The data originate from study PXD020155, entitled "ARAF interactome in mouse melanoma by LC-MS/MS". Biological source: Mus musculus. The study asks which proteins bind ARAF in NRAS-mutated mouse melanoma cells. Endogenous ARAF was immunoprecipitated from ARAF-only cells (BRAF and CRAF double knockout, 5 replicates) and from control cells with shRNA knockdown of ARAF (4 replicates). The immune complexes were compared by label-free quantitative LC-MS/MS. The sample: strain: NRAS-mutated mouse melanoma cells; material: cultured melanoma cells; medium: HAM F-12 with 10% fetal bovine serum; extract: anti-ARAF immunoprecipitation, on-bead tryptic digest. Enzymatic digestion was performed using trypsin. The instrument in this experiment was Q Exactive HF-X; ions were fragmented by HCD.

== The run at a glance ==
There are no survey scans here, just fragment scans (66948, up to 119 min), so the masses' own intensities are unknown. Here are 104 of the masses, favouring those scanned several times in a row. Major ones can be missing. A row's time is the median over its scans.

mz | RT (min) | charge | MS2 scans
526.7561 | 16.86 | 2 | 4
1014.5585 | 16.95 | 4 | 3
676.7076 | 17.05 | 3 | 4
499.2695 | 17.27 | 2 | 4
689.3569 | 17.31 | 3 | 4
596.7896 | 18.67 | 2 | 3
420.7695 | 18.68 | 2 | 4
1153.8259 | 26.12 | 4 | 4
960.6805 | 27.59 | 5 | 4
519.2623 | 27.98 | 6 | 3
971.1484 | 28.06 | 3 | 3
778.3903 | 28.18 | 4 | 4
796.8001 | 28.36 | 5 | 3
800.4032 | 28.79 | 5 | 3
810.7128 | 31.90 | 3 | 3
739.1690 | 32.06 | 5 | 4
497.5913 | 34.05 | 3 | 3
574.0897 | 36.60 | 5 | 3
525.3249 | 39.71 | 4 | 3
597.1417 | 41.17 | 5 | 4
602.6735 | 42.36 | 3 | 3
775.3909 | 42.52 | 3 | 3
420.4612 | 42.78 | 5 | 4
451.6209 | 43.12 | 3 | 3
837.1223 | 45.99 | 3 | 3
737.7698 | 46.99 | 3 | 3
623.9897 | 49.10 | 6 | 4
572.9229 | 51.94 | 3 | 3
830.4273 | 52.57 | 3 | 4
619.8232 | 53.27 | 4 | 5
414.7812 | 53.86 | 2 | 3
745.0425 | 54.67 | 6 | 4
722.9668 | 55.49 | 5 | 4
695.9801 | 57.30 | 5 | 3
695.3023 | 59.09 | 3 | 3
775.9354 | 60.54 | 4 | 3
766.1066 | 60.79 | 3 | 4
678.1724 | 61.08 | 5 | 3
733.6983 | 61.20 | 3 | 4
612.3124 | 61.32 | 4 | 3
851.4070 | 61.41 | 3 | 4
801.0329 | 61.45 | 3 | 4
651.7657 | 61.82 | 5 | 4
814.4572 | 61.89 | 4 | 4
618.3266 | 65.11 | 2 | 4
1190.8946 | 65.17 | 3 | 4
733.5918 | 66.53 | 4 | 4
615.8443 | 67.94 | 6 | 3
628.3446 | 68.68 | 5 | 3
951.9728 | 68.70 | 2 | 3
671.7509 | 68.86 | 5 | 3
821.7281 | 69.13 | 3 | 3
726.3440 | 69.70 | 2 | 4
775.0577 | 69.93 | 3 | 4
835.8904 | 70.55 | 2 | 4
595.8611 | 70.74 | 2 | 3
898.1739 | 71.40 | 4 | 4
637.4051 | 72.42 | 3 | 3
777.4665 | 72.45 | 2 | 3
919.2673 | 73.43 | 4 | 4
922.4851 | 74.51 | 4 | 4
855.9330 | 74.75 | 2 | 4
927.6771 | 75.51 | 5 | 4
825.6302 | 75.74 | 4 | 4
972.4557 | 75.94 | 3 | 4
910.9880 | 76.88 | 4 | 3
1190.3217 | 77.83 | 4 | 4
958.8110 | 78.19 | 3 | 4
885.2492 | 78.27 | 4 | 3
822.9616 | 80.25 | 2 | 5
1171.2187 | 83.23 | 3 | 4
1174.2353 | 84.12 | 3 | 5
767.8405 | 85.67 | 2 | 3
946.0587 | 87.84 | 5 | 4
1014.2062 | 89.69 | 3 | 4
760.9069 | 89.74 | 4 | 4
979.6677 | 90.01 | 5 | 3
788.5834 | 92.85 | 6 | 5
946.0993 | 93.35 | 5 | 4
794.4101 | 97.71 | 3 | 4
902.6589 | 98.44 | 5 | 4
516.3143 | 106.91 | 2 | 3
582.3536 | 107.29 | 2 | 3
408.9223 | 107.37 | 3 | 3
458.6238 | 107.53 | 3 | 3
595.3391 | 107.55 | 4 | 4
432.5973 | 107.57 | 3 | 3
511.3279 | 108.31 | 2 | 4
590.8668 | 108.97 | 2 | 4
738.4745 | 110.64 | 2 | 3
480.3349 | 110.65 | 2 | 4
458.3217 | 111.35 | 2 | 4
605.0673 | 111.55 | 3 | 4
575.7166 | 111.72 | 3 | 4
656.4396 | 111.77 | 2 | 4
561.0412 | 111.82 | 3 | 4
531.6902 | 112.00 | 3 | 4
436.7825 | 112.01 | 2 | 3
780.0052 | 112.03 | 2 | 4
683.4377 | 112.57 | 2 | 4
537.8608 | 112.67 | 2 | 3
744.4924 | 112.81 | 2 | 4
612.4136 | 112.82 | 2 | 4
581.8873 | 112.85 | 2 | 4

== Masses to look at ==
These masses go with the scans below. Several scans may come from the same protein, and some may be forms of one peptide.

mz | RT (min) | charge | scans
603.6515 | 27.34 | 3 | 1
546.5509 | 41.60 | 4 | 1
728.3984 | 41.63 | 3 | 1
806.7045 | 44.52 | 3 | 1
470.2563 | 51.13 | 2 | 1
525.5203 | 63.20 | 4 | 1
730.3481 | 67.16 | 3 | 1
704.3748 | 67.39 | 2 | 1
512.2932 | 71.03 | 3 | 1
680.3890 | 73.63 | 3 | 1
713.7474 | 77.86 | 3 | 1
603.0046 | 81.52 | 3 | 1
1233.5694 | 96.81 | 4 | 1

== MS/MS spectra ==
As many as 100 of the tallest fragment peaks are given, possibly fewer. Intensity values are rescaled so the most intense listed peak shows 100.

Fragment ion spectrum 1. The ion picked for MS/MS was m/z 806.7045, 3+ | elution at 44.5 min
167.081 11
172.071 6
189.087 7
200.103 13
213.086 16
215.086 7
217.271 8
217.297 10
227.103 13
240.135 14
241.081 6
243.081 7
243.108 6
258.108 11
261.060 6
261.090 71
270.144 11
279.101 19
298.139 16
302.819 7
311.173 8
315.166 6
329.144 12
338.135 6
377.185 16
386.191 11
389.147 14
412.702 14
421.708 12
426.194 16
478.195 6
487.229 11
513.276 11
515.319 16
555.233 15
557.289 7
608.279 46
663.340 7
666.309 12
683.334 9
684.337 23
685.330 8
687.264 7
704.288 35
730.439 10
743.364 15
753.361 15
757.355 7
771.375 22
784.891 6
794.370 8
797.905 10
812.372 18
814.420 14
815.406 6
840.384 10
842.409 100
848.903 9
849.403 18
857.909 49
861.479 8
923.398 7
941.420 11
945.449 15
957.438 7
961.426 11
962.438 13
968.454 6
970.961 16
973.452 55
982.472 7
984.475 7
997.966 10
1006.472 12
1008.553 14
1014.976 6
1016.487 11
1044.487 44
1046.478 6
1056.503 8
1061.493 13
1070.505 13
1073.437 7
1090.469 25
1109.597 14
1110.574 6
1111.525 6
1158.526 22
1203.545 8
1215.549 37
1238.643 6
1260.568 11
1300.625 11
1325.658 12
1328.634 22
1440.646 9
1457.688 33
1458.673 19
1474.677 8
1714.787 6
Assignment: RLNEGNSAMANGIEKEPEAQEM
Certainty: 99%
Protein: Septin-9 (Septin9, Q80UG5)
Identified fragments: [(172.071, "int(GN)"), (200.103, "int(AQ)"), (227.103, "int(EP)"), (243.108, "int(ANG)"), (258.108, "int(QE)"), (261.090, "y2-H2O+"), (279.101, "y2+"), (298.139, "int(PEA)"), (329.144, "int(EAQ)"), (377.185, "b7-H2O++"), (386.191, "b7++"), (389.147, "y3-H2O+"), (412.702, "b8-H2O++"), (421.708, "b8++"), (426.194, "int(PEAQ)"), (478.195, "y4+"), (487.229, "b9++"), (513.276, "b4+"), (608.279, "b12++"), (684.337, "b6+"), (687.264, "y6-NH3+"), (704.288, "y6+"), (753.361, "b7-H2O+"), (771.375, "b7+"), (814.420, "a8+"), (842.409, "b8+"), (848.903, "b16-H2O++"), (849.403, "b16-NH3++"), (857.909, "b16++"), (945.449, "a9+"), (961.426, "y8+"), (962.438, "b18-NH3++"), (970.961, "b18++"), (973.452, "b9+"), (997.966, "b19-NH3++"), (1006.472, "b19++"), (1016.487, "a10+"), (1044.487, "b10+"), (1061.493, "b20-H2O++"), (1070.505, "b20++"), (1073.437, "y9-NH3+"), (1090.469, "y9+"), (1158.526, "b11+"), (1203.545, "y10+"), (1215.549, "b12+"), (1260.568, "y11+"), (1328.634, "b13+"), (1440.646, "b14-NH3+"), (1457.688, "b14+")]

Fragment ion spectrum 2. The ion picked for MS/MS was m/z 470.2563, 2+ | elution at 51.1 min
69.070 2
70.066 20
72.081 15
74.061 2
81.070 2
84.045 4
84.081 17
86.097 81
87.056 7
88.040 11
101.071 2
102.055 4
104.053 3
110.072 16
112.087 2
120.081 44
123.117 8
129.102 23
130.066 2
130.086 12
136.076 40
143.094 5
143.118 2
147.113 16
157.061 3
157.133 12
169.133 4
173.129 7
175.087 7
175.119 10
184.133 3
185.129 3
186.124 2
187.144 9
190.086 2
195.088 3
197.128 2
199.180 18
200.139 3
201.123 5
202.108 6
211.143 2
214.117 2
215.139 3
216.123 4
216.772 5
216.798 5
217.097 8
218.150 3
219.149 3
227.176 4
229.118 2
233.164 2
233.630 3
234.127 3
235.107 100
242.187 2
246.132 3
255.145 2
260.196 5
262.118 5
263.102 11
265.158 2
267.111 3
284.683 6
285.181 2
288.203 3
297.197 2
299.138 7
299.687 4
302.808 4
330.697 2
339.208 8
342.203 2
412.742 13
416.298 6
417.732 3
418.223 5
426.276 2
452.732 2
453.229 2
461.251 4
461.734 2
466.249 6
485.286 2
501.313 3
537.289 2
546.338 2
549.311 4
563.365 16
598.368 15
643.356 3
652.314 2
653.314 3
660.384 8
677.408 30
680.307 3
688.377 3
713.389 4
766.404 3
Assignment: DFNFRLK
Certainty: 99%
Protein: Phosphatidylserine decarboxylase proenzyme, mitochondrial (Pisd, Q8BSF4)
Identified fragments: [(84.081, "Imm-K-NH3"), (86.097, "Imm-L/I"), (87.056, "Imm-N"), (88.040, "a1+"), (112.087, "Imm-R-NH3"), (120.081, "Imm-F"), (129.102, "y1-H2O+"), (130.086, "y1-NH3+"), (147.113, "y1+"), (235.107, "a2+"), (242.187, "y2-H2O+"), (260.196, "y2+"), (262.118, "int(FN)"), (263.102, "b2+"), (330.697, "y5-NH3++"), (339.208, "y5++"), (412.742, "y6++"), (416.298, "y3+"), (461.251, "parent-H2O++"), (546.338, "y4-NH3+"), (563.365, "y4+"), (660.384, "y5-NH3+"), (677.408, "y5+"), (680.307, "b5+")]

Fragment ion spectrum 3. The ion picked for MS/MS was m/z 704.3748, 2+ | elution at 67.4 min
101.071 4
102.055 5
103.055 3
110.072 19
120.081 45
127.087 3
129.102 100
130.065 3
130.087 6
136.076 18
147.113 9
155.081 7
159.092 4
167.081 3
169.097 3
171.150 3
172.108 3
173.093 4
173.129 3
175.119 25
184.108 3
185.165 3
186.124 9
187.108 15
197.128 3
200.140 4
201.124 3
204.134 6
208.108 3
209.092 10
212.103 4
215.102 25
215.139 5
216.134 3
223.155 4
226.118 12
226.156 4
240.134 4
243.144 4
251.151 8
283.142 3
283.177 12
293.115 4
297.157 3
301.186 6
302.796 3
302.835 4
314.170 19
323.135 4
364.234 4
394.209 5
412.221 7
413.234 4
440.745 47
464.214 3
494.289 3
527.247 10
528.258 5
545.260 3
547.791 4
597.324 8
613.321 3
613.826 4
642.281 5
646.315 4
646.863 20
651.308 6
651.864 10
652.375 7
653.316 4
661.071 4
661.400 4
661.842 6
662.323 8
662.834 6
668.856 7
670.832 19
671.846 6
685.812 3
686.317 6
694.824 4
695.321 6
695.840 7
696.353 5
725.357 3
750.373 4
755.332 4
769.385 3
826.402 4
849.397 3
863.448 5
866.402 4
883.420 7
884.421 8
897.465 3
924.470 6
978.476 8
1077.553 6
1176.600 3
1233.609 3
Assignment: unassigned

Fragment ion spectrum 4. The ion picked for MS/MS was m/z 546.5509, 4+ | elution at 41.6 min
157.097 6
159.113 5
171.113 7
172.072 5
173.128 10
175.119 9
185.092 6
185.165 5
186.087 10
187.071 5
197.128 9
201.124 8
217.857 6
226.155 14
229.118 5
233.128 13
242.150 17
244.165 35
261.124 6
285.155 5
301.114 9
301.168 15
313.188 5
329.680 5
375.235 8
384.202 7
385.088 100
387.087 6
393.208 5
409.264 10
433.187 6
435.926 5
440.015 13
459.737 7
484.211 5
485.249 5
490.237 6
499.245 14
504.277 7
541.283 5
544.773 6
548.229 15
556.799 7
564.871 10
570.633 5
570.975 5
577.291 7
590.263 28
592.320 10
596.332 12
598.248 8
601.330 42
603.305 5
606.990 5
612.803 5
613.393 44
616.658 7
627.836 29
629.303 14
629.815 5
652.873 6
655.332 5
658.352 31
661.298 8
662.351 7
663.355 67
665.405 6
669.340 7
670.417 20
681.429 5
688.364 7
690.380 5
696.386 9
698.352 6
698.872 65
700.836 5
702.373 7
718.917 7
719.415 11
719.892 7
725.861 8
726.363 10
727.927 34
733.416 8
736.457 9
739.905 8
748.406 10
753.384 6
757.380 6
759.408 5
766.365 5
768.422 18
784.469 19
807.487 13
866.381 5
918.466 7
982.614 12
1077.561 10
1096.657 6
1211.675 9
Assignment: NGEESVIDNPYLRPVKKPK
Certainty: 99%
Protein: Transcription initiation factor TFIID subunit 8 (Taf8, Q9EQH4)
Identified fragments: [(172.072, "b2+"), (226.155, "y2-H2O+"), (244.165, "y2+"), (301.114, "b3+"), (409.264, "y10+++"), (564.871, "y9++"), (598.248, "b6-H2O+"), (613.393, "y10++"), (670.417, "y11++"), (690.380, "y18+++"), (718.917, "y12-H2O++"), (719.415, "y12-NH3++"), (727.927, "y12++"), (784.469, "y13++")]

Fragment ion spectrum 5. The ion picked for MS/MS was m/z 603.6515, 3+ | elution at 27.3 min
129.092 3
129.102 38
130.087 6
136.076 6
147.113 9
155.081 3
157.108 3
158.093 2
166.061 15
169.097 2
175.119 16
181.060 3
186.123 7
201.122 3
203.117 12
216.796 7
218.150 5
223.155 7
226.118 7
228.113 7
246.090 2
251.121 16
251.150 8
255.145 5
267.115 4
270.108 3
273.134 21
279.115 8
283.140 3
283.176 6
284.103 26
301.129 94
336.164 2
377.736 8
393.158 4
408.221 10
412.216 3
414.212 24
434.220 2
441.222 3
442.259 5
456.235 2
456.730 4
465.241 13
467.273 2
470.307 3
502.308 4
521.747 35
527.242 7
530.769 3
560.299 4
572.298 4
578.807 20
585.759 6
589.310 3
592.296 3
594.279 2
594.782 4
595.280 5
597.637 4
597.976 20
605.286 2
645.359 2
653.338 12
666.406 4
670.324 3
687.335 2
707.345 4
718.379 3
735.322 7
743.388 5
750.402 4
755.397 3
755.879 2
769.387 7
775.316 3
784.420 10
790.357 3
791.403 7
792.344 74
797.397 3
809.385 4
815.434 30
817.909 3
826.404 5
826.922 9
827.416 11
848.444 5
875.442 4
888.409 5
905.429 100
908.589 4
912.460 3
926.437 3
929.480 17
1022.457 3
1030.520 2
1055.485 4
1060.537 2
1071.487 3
Assignment: RAPAAADSGEEAGRVVPR
Certainty: 99%
Protein: Crystallin beta-gamma domain containing 1 (Crybg1, A0A0G2JG52)
Identified fragments: [(157.108, "y1-H2O+"), (158.093, "y1-NH3+"), (175.119, "y1+"), (186.123, "y3++"), (255.145, "y2-NH3+"), (377.736, "y7++"), (442.259, "y8++"), (467.273, "b5+"), (470.307, "y4+"), (578.807, "y11++"), (597.637, "parent-H2O+++"), (597.976, "parent-NH3+++"), (653.338, "b7+"), (666.406, "y6-NH3+"), (670.324, "b14++"), (769.387, "b16++"), (791.403, "y16++"), (797.397, "b9+"), (817.909, "b17++"), (826.922, "y17++"), (827.416, "y17++ M+1"), (926.437, "b10+"), (1055.485, "b11+")]
Likely also present: FMNPTDQARK, charge 2, m/z 604.30; its peaks: y1+ 147.113, b2+ 279.115, b3+ 393.158, y4+ 502.308, y6+ 718.379, y7+ 815.434, y8+ 929.480

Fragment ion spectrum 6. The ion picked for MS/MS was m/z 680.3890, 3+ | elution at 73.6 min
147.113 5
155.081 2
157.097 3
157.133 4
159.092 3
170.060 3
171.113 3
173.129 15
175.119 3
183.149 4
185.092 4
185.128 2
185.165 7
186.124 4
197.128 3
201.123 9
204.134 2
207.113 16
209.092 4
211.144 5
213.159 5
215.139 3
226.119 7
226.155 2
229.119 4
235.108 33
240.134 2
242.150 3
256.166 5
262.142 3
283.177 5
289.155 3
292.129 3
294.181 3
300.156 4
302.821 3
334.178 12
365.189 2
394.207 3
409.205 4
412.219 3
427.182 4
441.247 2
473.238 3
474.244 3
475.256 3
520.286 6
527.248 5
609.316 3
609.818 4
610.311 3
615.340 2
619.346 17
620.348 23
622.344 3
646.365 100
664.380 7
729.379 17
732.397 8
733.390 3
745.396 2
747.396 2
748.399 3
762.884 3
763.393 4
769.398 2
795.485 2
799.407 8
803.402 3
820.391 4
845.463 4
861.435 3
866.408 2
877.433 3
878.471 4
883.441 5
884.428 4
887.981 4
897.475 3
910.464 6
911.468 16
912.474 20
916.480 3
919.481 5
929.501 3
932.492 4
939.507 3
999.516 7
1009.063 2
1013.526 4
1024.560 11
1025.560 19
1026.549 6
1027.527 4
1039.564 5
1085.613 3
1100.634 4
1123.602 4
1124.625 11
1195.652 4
Assignment: AALFLQTLKNPLPEAEVGK
Certainty: 90%
Protein: Splicing factor, suppressor of white-apricot homolog (Sfswap, Q3USH5)
Identified fragments: [(147.113, "y1+"), (186.124, "y2-H2O+"), (204.134, "y2+"), (256.166, "b3+"), (365.189, "y7++"), (729.379, "y7+"), (939.507, "y9+"), (1100.634, "b10+")]
Likely also present: YAVLYQPLFDK, charge 2, m/z 678.86; its peaks: b2+ 235.108, b3+ 334.178, y3+ 409.205, y5+ 619.346, y6+ 747.396, y7+ 910.464

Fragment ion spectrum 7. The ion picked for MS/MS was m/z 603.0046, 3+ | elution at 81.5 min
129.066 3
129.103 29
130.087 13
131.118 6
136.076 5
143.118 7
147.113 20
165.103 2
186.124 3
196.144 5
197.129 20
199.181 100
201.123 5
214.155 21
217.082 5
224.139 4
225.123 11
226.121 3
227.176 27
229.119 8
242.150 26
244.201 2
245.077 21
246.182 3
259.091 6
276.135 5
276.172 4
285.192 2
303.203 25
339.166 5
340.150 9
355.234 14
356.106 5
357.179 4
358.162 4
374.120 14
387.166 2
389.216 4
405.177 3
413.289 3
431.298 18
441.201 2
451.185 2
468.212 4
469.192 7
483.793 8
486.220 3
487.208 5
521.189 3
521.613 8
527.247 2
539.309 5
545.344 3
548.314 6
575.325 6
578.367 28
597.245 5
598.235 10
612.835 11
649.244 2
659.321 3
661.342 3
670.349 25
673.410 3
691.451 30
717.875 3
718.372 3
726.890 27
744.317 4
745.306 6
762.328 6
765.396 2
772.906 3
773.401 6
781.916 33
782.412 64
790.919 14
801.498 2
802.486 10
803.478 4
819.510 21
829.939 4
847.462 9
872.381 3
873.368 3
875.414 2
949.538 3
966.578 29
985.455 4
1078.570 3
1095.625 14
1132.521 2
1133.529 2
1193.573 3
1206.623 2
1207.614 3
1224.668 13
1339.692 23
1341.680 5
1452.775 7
Assignment: LLQLDEEFQLFKGVK
Certainty: 99%
Protein: tRNA (cytidine(32)/guanosine(34)-2'-O)-methyltransferase (Ftsj1, Q8CBC7)
Identified fragments: [(129.103, "y1-H2O+"), (130.087, "y1-NH3+"), (147.113, "y1+"), (186.124, "int(KG)"), (199.181, "a2+"), (201.123, "int(LD-CO)"), (214.155, "int(LQ-CO)"), (217.082, "int(DE-CO)"), (227.176, "b2+"), (229.119, "int(LD)"), (242.150, "int(LQ)"), (245.077, "int(DE)"), (246.182, "y2+"), (259.091, "int(EE)"), (276.135, "int(FQ)"), (276.172, "int(FK)"), (285.192, "y3-H2O+"), (303.203, "y3+"), (340.150, "int(LDE-H2O)"), (355.234, "b3+"), (357.179, "int(QLD)"), (358.162, "int(LDE)"), (374.120, "int(DEE)"), (387.166, "int(EFQ-H2O)"), (389.216, "int(FQL)"), (405.177, "int(EFQ)"), (413.289, "y4-H2O+"), (431.298, "y4+"), (483.793, "y8++"), (486.220, "int(QLDE)"), (487.208, "int(LDEE)"), (521.189, "int(DEEF)"), (539.309, "y9-H2O++"), (548.314, "y9++"), (578.367, "y5+"), (612.835, "y10++"), (661.342, "y11-H2O++"), (670.349, "y11++"), (691.451, "y6+"), (718.372, "y12-NH3++"), (726.890, "y12++"), (772.906, "b13-NH3++"), (781.916, "y13-H2O++"), (782.412, "y13-NH3++"), (790.919, "y13++"), (802.486, "y7-NH3+"), (819.510, "y7+"), (847.462, "y14++"), (966.578, "y8+"), (1095.625, "y9+"), (1224.668, "y10+"), (1339.692, "y11+"), (1452.775, "y12+")]

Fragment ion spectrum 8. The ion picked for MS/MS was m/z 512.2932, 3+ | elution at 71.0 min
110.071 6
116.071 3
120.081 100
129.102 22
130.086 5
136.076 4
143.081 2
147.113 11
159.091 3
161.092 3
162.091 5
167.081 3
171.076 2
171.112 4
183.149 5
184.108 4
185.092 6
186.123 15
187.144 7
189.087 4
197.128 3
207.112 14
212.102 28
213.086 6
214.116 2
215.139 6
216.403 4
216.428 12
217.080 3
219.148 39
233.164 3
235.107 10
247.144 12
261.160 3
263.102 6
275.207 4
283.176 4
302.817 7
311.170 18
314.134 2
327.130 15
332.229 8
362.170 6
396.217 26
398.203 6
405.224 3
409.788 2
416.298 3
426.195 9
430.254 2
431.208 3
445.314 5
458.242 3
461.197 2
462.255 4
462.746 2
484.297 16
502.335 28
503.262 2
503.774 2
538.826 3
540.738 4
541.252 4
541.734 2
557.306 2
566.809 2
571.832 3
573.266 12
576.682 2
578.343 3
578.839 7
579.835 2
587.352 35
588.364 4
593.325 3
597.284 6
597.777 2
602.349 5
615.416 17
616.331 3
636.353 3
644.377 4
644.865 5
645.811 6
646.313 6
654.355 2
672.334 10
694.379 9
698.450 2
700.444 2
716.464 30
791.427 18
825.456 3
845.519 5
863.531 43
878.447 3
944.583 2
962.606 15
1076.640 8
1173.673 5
Assignment: VFDPNVFTIGLGKK
Certainty: 99%
Protein: Crystallin beta-gamma domain containing 1 (Crybg1, A0A0G2JG52)
Identified fragments: [(120.081, "Imm-F"), (129.102, "y1-H2O+"), (130.086, "y1-NH3+"), (147.113, "y1+"), (171.112, "int(IG)"), (184.108, "int(PN-CO)"), (185.092, "int(DP-CO)"), (186.123, "int(GK)"), (187.144, "int(TI-CO)"), (197.128, "int(TI-H2O)"), (212.102, "int(PN)"), (213.086, "int(DP)"), (214.116, "int(NV)"), (215.139, "int(TI)"), (219.148, "a2+"), (235.107, "int(FD-CO)"), (247.144, "b2+"), (263.102, "int(FD)"), (275.207, "y2+"), (311.170, "int(PNV)"), (327.130, "int(DPN)"), (332.229, "y3+"), (362.170, "b3+"), (426.195, "int(DPNV)"), (445.314, "y4+"), (458.242, "int(PNVF)"), (502.335, "y5+"), (538.826, "y10++"), (573.266, "b5+"), (578.343, "y11-H2O++"), (578.839, "y11-NH3++"), (587.352, "y11++"), (615.416, "y6+"), (636.353, "y12-NH3++"), (644.865, "y12++"), (672.334, "b6+"), (698.450, "y7-H2O+"), (716.464, "y7+"), (845.519, "y8-H2O+"), (863.531, "y8+"), (944.583, "y9-H2O+"), (962.606, "y9+"), (1076.640, "y10+")]

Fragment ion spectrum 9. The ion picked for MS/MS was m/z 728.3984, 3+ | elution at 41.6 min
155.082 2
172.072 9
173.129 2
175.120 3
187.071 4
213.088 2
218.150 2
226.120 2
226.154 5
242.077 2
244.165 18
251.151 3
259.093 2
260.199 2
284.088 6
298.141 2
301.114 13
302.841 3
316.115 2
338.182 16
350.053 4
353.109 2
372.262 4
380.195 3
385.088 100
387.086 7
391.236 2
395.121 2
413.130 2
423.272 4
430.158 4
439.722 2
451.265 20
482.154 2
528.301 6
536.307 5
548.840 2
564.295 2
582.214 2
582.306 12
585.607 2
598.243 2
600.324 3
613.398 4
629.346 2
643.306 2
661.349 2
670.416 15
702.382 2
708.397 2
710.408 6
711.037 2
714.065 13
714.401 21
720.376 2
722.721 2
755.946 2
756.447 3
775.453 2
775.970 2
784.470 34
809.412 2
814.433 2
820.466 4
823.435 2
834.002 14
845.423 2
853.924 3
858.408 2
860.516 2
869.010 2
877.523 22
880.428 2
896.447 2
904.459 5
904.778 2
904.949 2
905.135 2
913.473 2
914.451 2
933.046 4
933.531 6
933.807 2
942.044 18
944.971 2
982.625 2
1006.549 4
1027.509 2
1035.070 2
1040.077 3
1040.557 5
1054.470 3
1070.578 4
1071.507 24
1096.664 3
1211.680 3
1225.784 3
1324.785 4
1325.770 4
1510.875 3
The same neutral mass as scan 4, in a different charge state and at about the same time. The peaks in common include that scan's b2+, b3+, y2+, y10++, y11++ and y13++.
Assignment: NGEESVIDNPYLRPVKKPK
Certainty: 99%
Protein: Transcription initiation factor TFIID subunit 8 (Taf8, Q9EQH4)
Identified fragments: [(172.072, "b2+"), (226.154, "y2-H2O+"), (244.165, "y2+"), (284.088, "b3-NH3+"), (301.114, "b3+"), (316.115, "int(GEE)"), (372.262, "y3+"), (413.130, "b4-NH3+"), (430.158, "b4+"), (598.243, "b6-H2O+"), (613.398, "y10++"), (670.416, "y11++"), (722.721, "parent-NH3+++"), (784.470, "y13++"), (834.002, "y14++"), (869.010, "y15-NH3++"), (877.523, "y15++"), (933.046, "y16-H2O++"), (933.531, "y16-NH3++"), (942.044, "y16++"), (1035.070, "y18++"), (1225.784, "y10+")]

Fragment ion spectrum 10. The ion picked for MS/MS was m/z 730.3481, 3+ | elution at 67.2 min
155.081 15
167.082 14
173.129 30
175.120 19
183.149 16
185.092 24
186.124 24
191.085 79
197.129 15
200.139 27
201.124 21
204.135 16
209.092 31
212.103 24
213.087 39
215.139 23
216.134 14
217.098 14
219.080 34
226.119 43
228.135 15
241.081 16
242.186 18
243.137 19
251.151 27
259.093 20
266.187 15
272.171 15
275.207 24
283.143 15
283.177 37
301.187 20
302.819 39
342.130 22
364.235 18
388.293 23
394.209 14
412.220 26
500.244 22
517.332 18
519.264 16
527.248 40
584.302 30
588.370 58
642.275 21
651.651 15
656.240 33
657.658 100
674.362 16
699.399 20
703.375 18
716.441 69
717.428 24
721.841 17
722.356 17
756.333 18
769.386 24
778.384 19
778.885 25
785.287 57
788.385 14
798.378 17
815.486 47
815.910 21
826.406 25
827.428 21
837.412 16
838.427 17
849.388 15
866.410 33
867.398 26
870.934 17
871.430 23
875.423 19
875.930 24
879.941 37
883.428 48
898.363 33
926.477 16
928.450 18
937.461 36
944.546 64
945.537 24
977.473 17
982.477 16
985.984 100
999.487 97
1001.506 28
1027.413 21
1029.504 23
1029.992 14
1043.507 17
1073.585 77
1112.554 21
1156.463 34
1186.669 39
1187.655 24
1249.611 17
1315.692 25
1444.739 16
Assignment: MSPDEGQEELEEVQAELKK
Certainty: 99%
Protein: Putative divalent cation/proton antiporter TMEM165 (Tmem165, P52875)
Identified fragments: [(191.085, "a2+"), (219.080, "b2+"), (275.207, "y2+"), (342.130, "int(PDE)"), (388.293, "y3+"), (517.332, "y4+"), (588.370, "y5+"), (657.658, "y17+++"), (699.399, "y6-NH3+"), (716.441, "y6+"), (778.384, "y13-NH3++"), (778.885, "y13-NH3++ M+1"), (815.486, "y7+"), (870.934, "y15-H2O++"), (871.430, "y15-NH3++"), (879.941, "y15++"), (928.450, "y16-H2O++"), (937.461, "y16++"), (944.546, "y8+"), (977.473, "y17-NH3++"), (985.984, "y17++"), (1029.504, "y18++"), (1073.585, "y9+"), (1186.669, "y10+"), (1315.692, "y11+"), (1444.739, "y12+")]

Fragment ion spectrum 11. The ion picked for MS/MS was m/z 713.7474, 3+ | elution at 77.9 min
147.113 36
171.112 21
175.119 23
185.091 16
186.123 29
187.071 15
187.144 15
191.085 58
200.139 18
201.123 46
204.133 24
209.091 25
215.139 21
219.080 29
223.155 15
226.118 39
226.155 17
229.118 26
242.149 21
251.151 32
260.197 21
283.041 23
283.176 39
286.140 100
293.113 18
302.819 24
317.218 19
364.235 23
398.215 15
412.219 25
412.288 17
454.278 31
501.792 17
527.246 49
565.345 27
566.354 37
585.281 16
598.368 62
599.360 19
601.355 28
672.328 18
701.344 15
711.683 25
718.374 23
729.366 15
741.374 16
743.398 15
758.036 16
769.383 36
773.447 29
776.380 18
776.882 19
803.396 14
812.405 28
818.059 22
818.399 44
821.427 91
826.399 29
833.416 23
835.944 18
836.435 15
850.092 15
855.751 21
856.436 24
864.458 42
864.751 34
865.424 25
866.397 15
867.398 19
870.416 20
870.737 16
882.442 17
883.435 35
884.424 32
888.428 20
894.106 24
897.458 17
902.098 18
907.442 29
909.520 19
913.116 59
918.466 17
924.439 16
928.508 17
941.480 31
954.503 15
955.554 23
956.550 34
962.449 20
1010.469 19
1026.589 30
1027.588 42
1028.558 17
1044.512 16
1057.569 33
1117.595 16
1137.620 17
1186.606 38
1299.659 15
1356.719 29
Assignment: KGLIGPLTELDTKDVDALLK
Certainty: 90%
Protein: Transcriptional adapter 3 (Tada3, Q8R0L9)
Identified fragments: [(147.113, "y1+"), (186.123, "b2+"), (187.144, "y3++"), (226.155, "b5-H2O++"), (260.197, "y2+"), (412.288, "b4+"), (501.792, "y9++"), (773.447, "y7+"), (1117.595, "y10+")]

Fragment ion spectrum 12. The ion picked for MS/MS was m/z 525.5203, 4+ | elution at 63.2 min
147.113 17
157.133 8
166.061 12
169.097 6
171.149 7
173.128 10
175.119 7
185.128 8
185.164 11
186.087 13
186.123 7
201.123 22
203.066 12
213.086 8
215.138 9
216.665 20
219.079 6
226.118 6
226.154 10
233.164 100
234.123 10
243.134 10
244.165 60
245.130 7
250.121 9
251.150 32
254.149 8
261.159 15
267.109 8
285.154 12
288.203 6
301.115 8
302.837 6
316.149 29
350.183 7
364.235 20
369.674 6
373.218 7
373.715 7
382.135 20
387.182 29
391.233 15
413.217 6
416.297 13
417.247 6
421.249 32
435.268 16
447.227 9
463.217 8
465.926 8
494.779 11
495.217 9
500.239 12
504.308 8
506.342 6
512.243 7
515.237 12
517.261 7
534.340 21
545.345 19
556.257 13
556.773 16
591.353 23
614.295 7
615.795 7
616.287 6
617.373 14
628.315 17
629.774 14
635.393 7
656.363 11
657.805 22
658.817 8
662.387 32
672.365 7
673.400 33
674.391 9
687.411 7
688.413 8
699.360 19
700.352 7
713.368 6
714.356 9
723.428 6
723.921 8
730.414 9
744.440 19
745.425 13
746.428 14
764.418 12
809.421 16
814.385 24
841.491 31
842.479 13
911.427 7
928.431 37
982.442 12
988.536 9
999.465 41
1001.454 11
Assignment: HEDLKDMLEFPAQELRK
Certainty: 99%
Protein: Transcription elongation factor SPT5 (Supt5h, O55201)
Identified fragments: [(147.113, "y1+"), (267.109, "b2+"), (369.674, "b6++"), (382.135, "b3+"), (416.297, "y3+"), (421.249, "y7++"), (494.779, "y8++"), (495.217, "b4+"), (545.345, "y4+"), (556.257, "b9++"), (656.363, "y5-NH3+"), (672.365, "y11-H2O++"), (673.400, "y5+"), (744.440, "y6+"), (841.491, "y7+")]

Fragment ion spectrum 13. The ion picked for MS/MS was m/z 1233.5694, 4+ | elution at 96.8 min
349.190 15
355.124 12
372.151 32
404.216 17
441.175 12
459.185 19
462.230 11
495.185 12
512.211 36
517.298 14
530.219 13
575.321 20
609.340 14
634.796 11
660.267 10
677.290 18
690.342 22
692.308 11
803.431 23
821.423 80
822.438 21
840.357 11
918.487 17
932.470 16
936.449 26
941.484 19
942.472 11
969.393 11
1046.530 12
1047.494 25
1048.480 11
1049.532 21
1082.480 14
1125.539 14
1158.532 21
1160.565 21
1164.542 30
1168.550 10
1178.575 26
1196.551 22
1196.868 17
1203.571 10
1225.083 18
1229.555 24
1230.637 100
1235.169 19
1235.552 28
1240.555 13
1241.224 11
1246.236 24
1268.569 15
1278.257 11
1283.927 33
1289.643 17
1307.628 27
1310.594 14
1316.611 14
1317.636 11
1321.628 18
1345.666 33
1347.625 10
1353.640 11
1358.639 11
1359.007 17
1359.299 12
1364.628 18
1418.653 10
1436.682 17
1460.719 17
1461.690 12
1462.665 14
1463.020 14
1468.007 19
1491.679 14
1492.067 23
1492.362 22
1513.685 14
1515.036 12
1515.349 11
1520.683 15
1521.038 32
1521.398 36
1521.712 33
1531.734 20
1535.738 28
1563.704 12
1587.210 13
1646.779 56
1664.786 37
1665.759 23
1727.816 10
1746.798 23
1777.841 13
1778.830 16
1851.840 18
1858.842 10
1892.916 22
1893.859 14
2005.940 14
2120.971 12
Assignment: unassigned

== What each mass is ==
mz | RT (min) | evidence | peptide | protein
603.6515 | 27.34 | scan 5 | RAPAAADSGEEAGRVVPR | Crybg1
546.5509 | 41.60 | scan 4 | NGEESVIDNPYLRPVKKPK | Taf8
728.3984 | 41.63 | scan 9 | NGEESVIDNPYLRPVKKPK | Taf8
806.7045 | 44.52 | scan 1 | RLNEGNSAMANGIEKEPEAQEM | Septin9
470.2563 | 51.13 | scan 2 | DFNFRLK | Pisd
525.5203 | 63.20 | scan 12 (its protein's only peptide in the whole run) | HEDLKDMLEFPAQELRK | Supt5h (rests on one peptide)
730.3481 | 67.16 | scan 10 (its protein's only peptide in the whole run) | MSPDEGQEELEEVQAELKK | Tmem165 (rests on one peptide)
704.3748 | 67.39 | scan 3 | unknown | -
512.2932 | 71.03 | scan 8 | VFDPNVFTIGLGKK | Crybg1
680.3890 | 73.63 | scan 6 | AALFLQTLKNPLPEAEVGK | Sfswap
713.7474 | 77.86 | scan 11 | KGLIGPLTELDTKDVDALLK | Tada3
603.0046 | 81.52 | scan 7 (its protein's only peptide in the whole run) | LLQLDEEFQLFKGVK | Ftsj1 (rests on one peptide)
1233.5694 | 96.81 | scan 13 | unknown | -

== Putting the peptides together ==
- Scans 5 and 8: 2 peptides of Crystallin beta-gamma domain containing 1 (Crybg1, A0A0G2JG52). These scans cover residues 506-523 and 1097-1110 of its 2065 residues.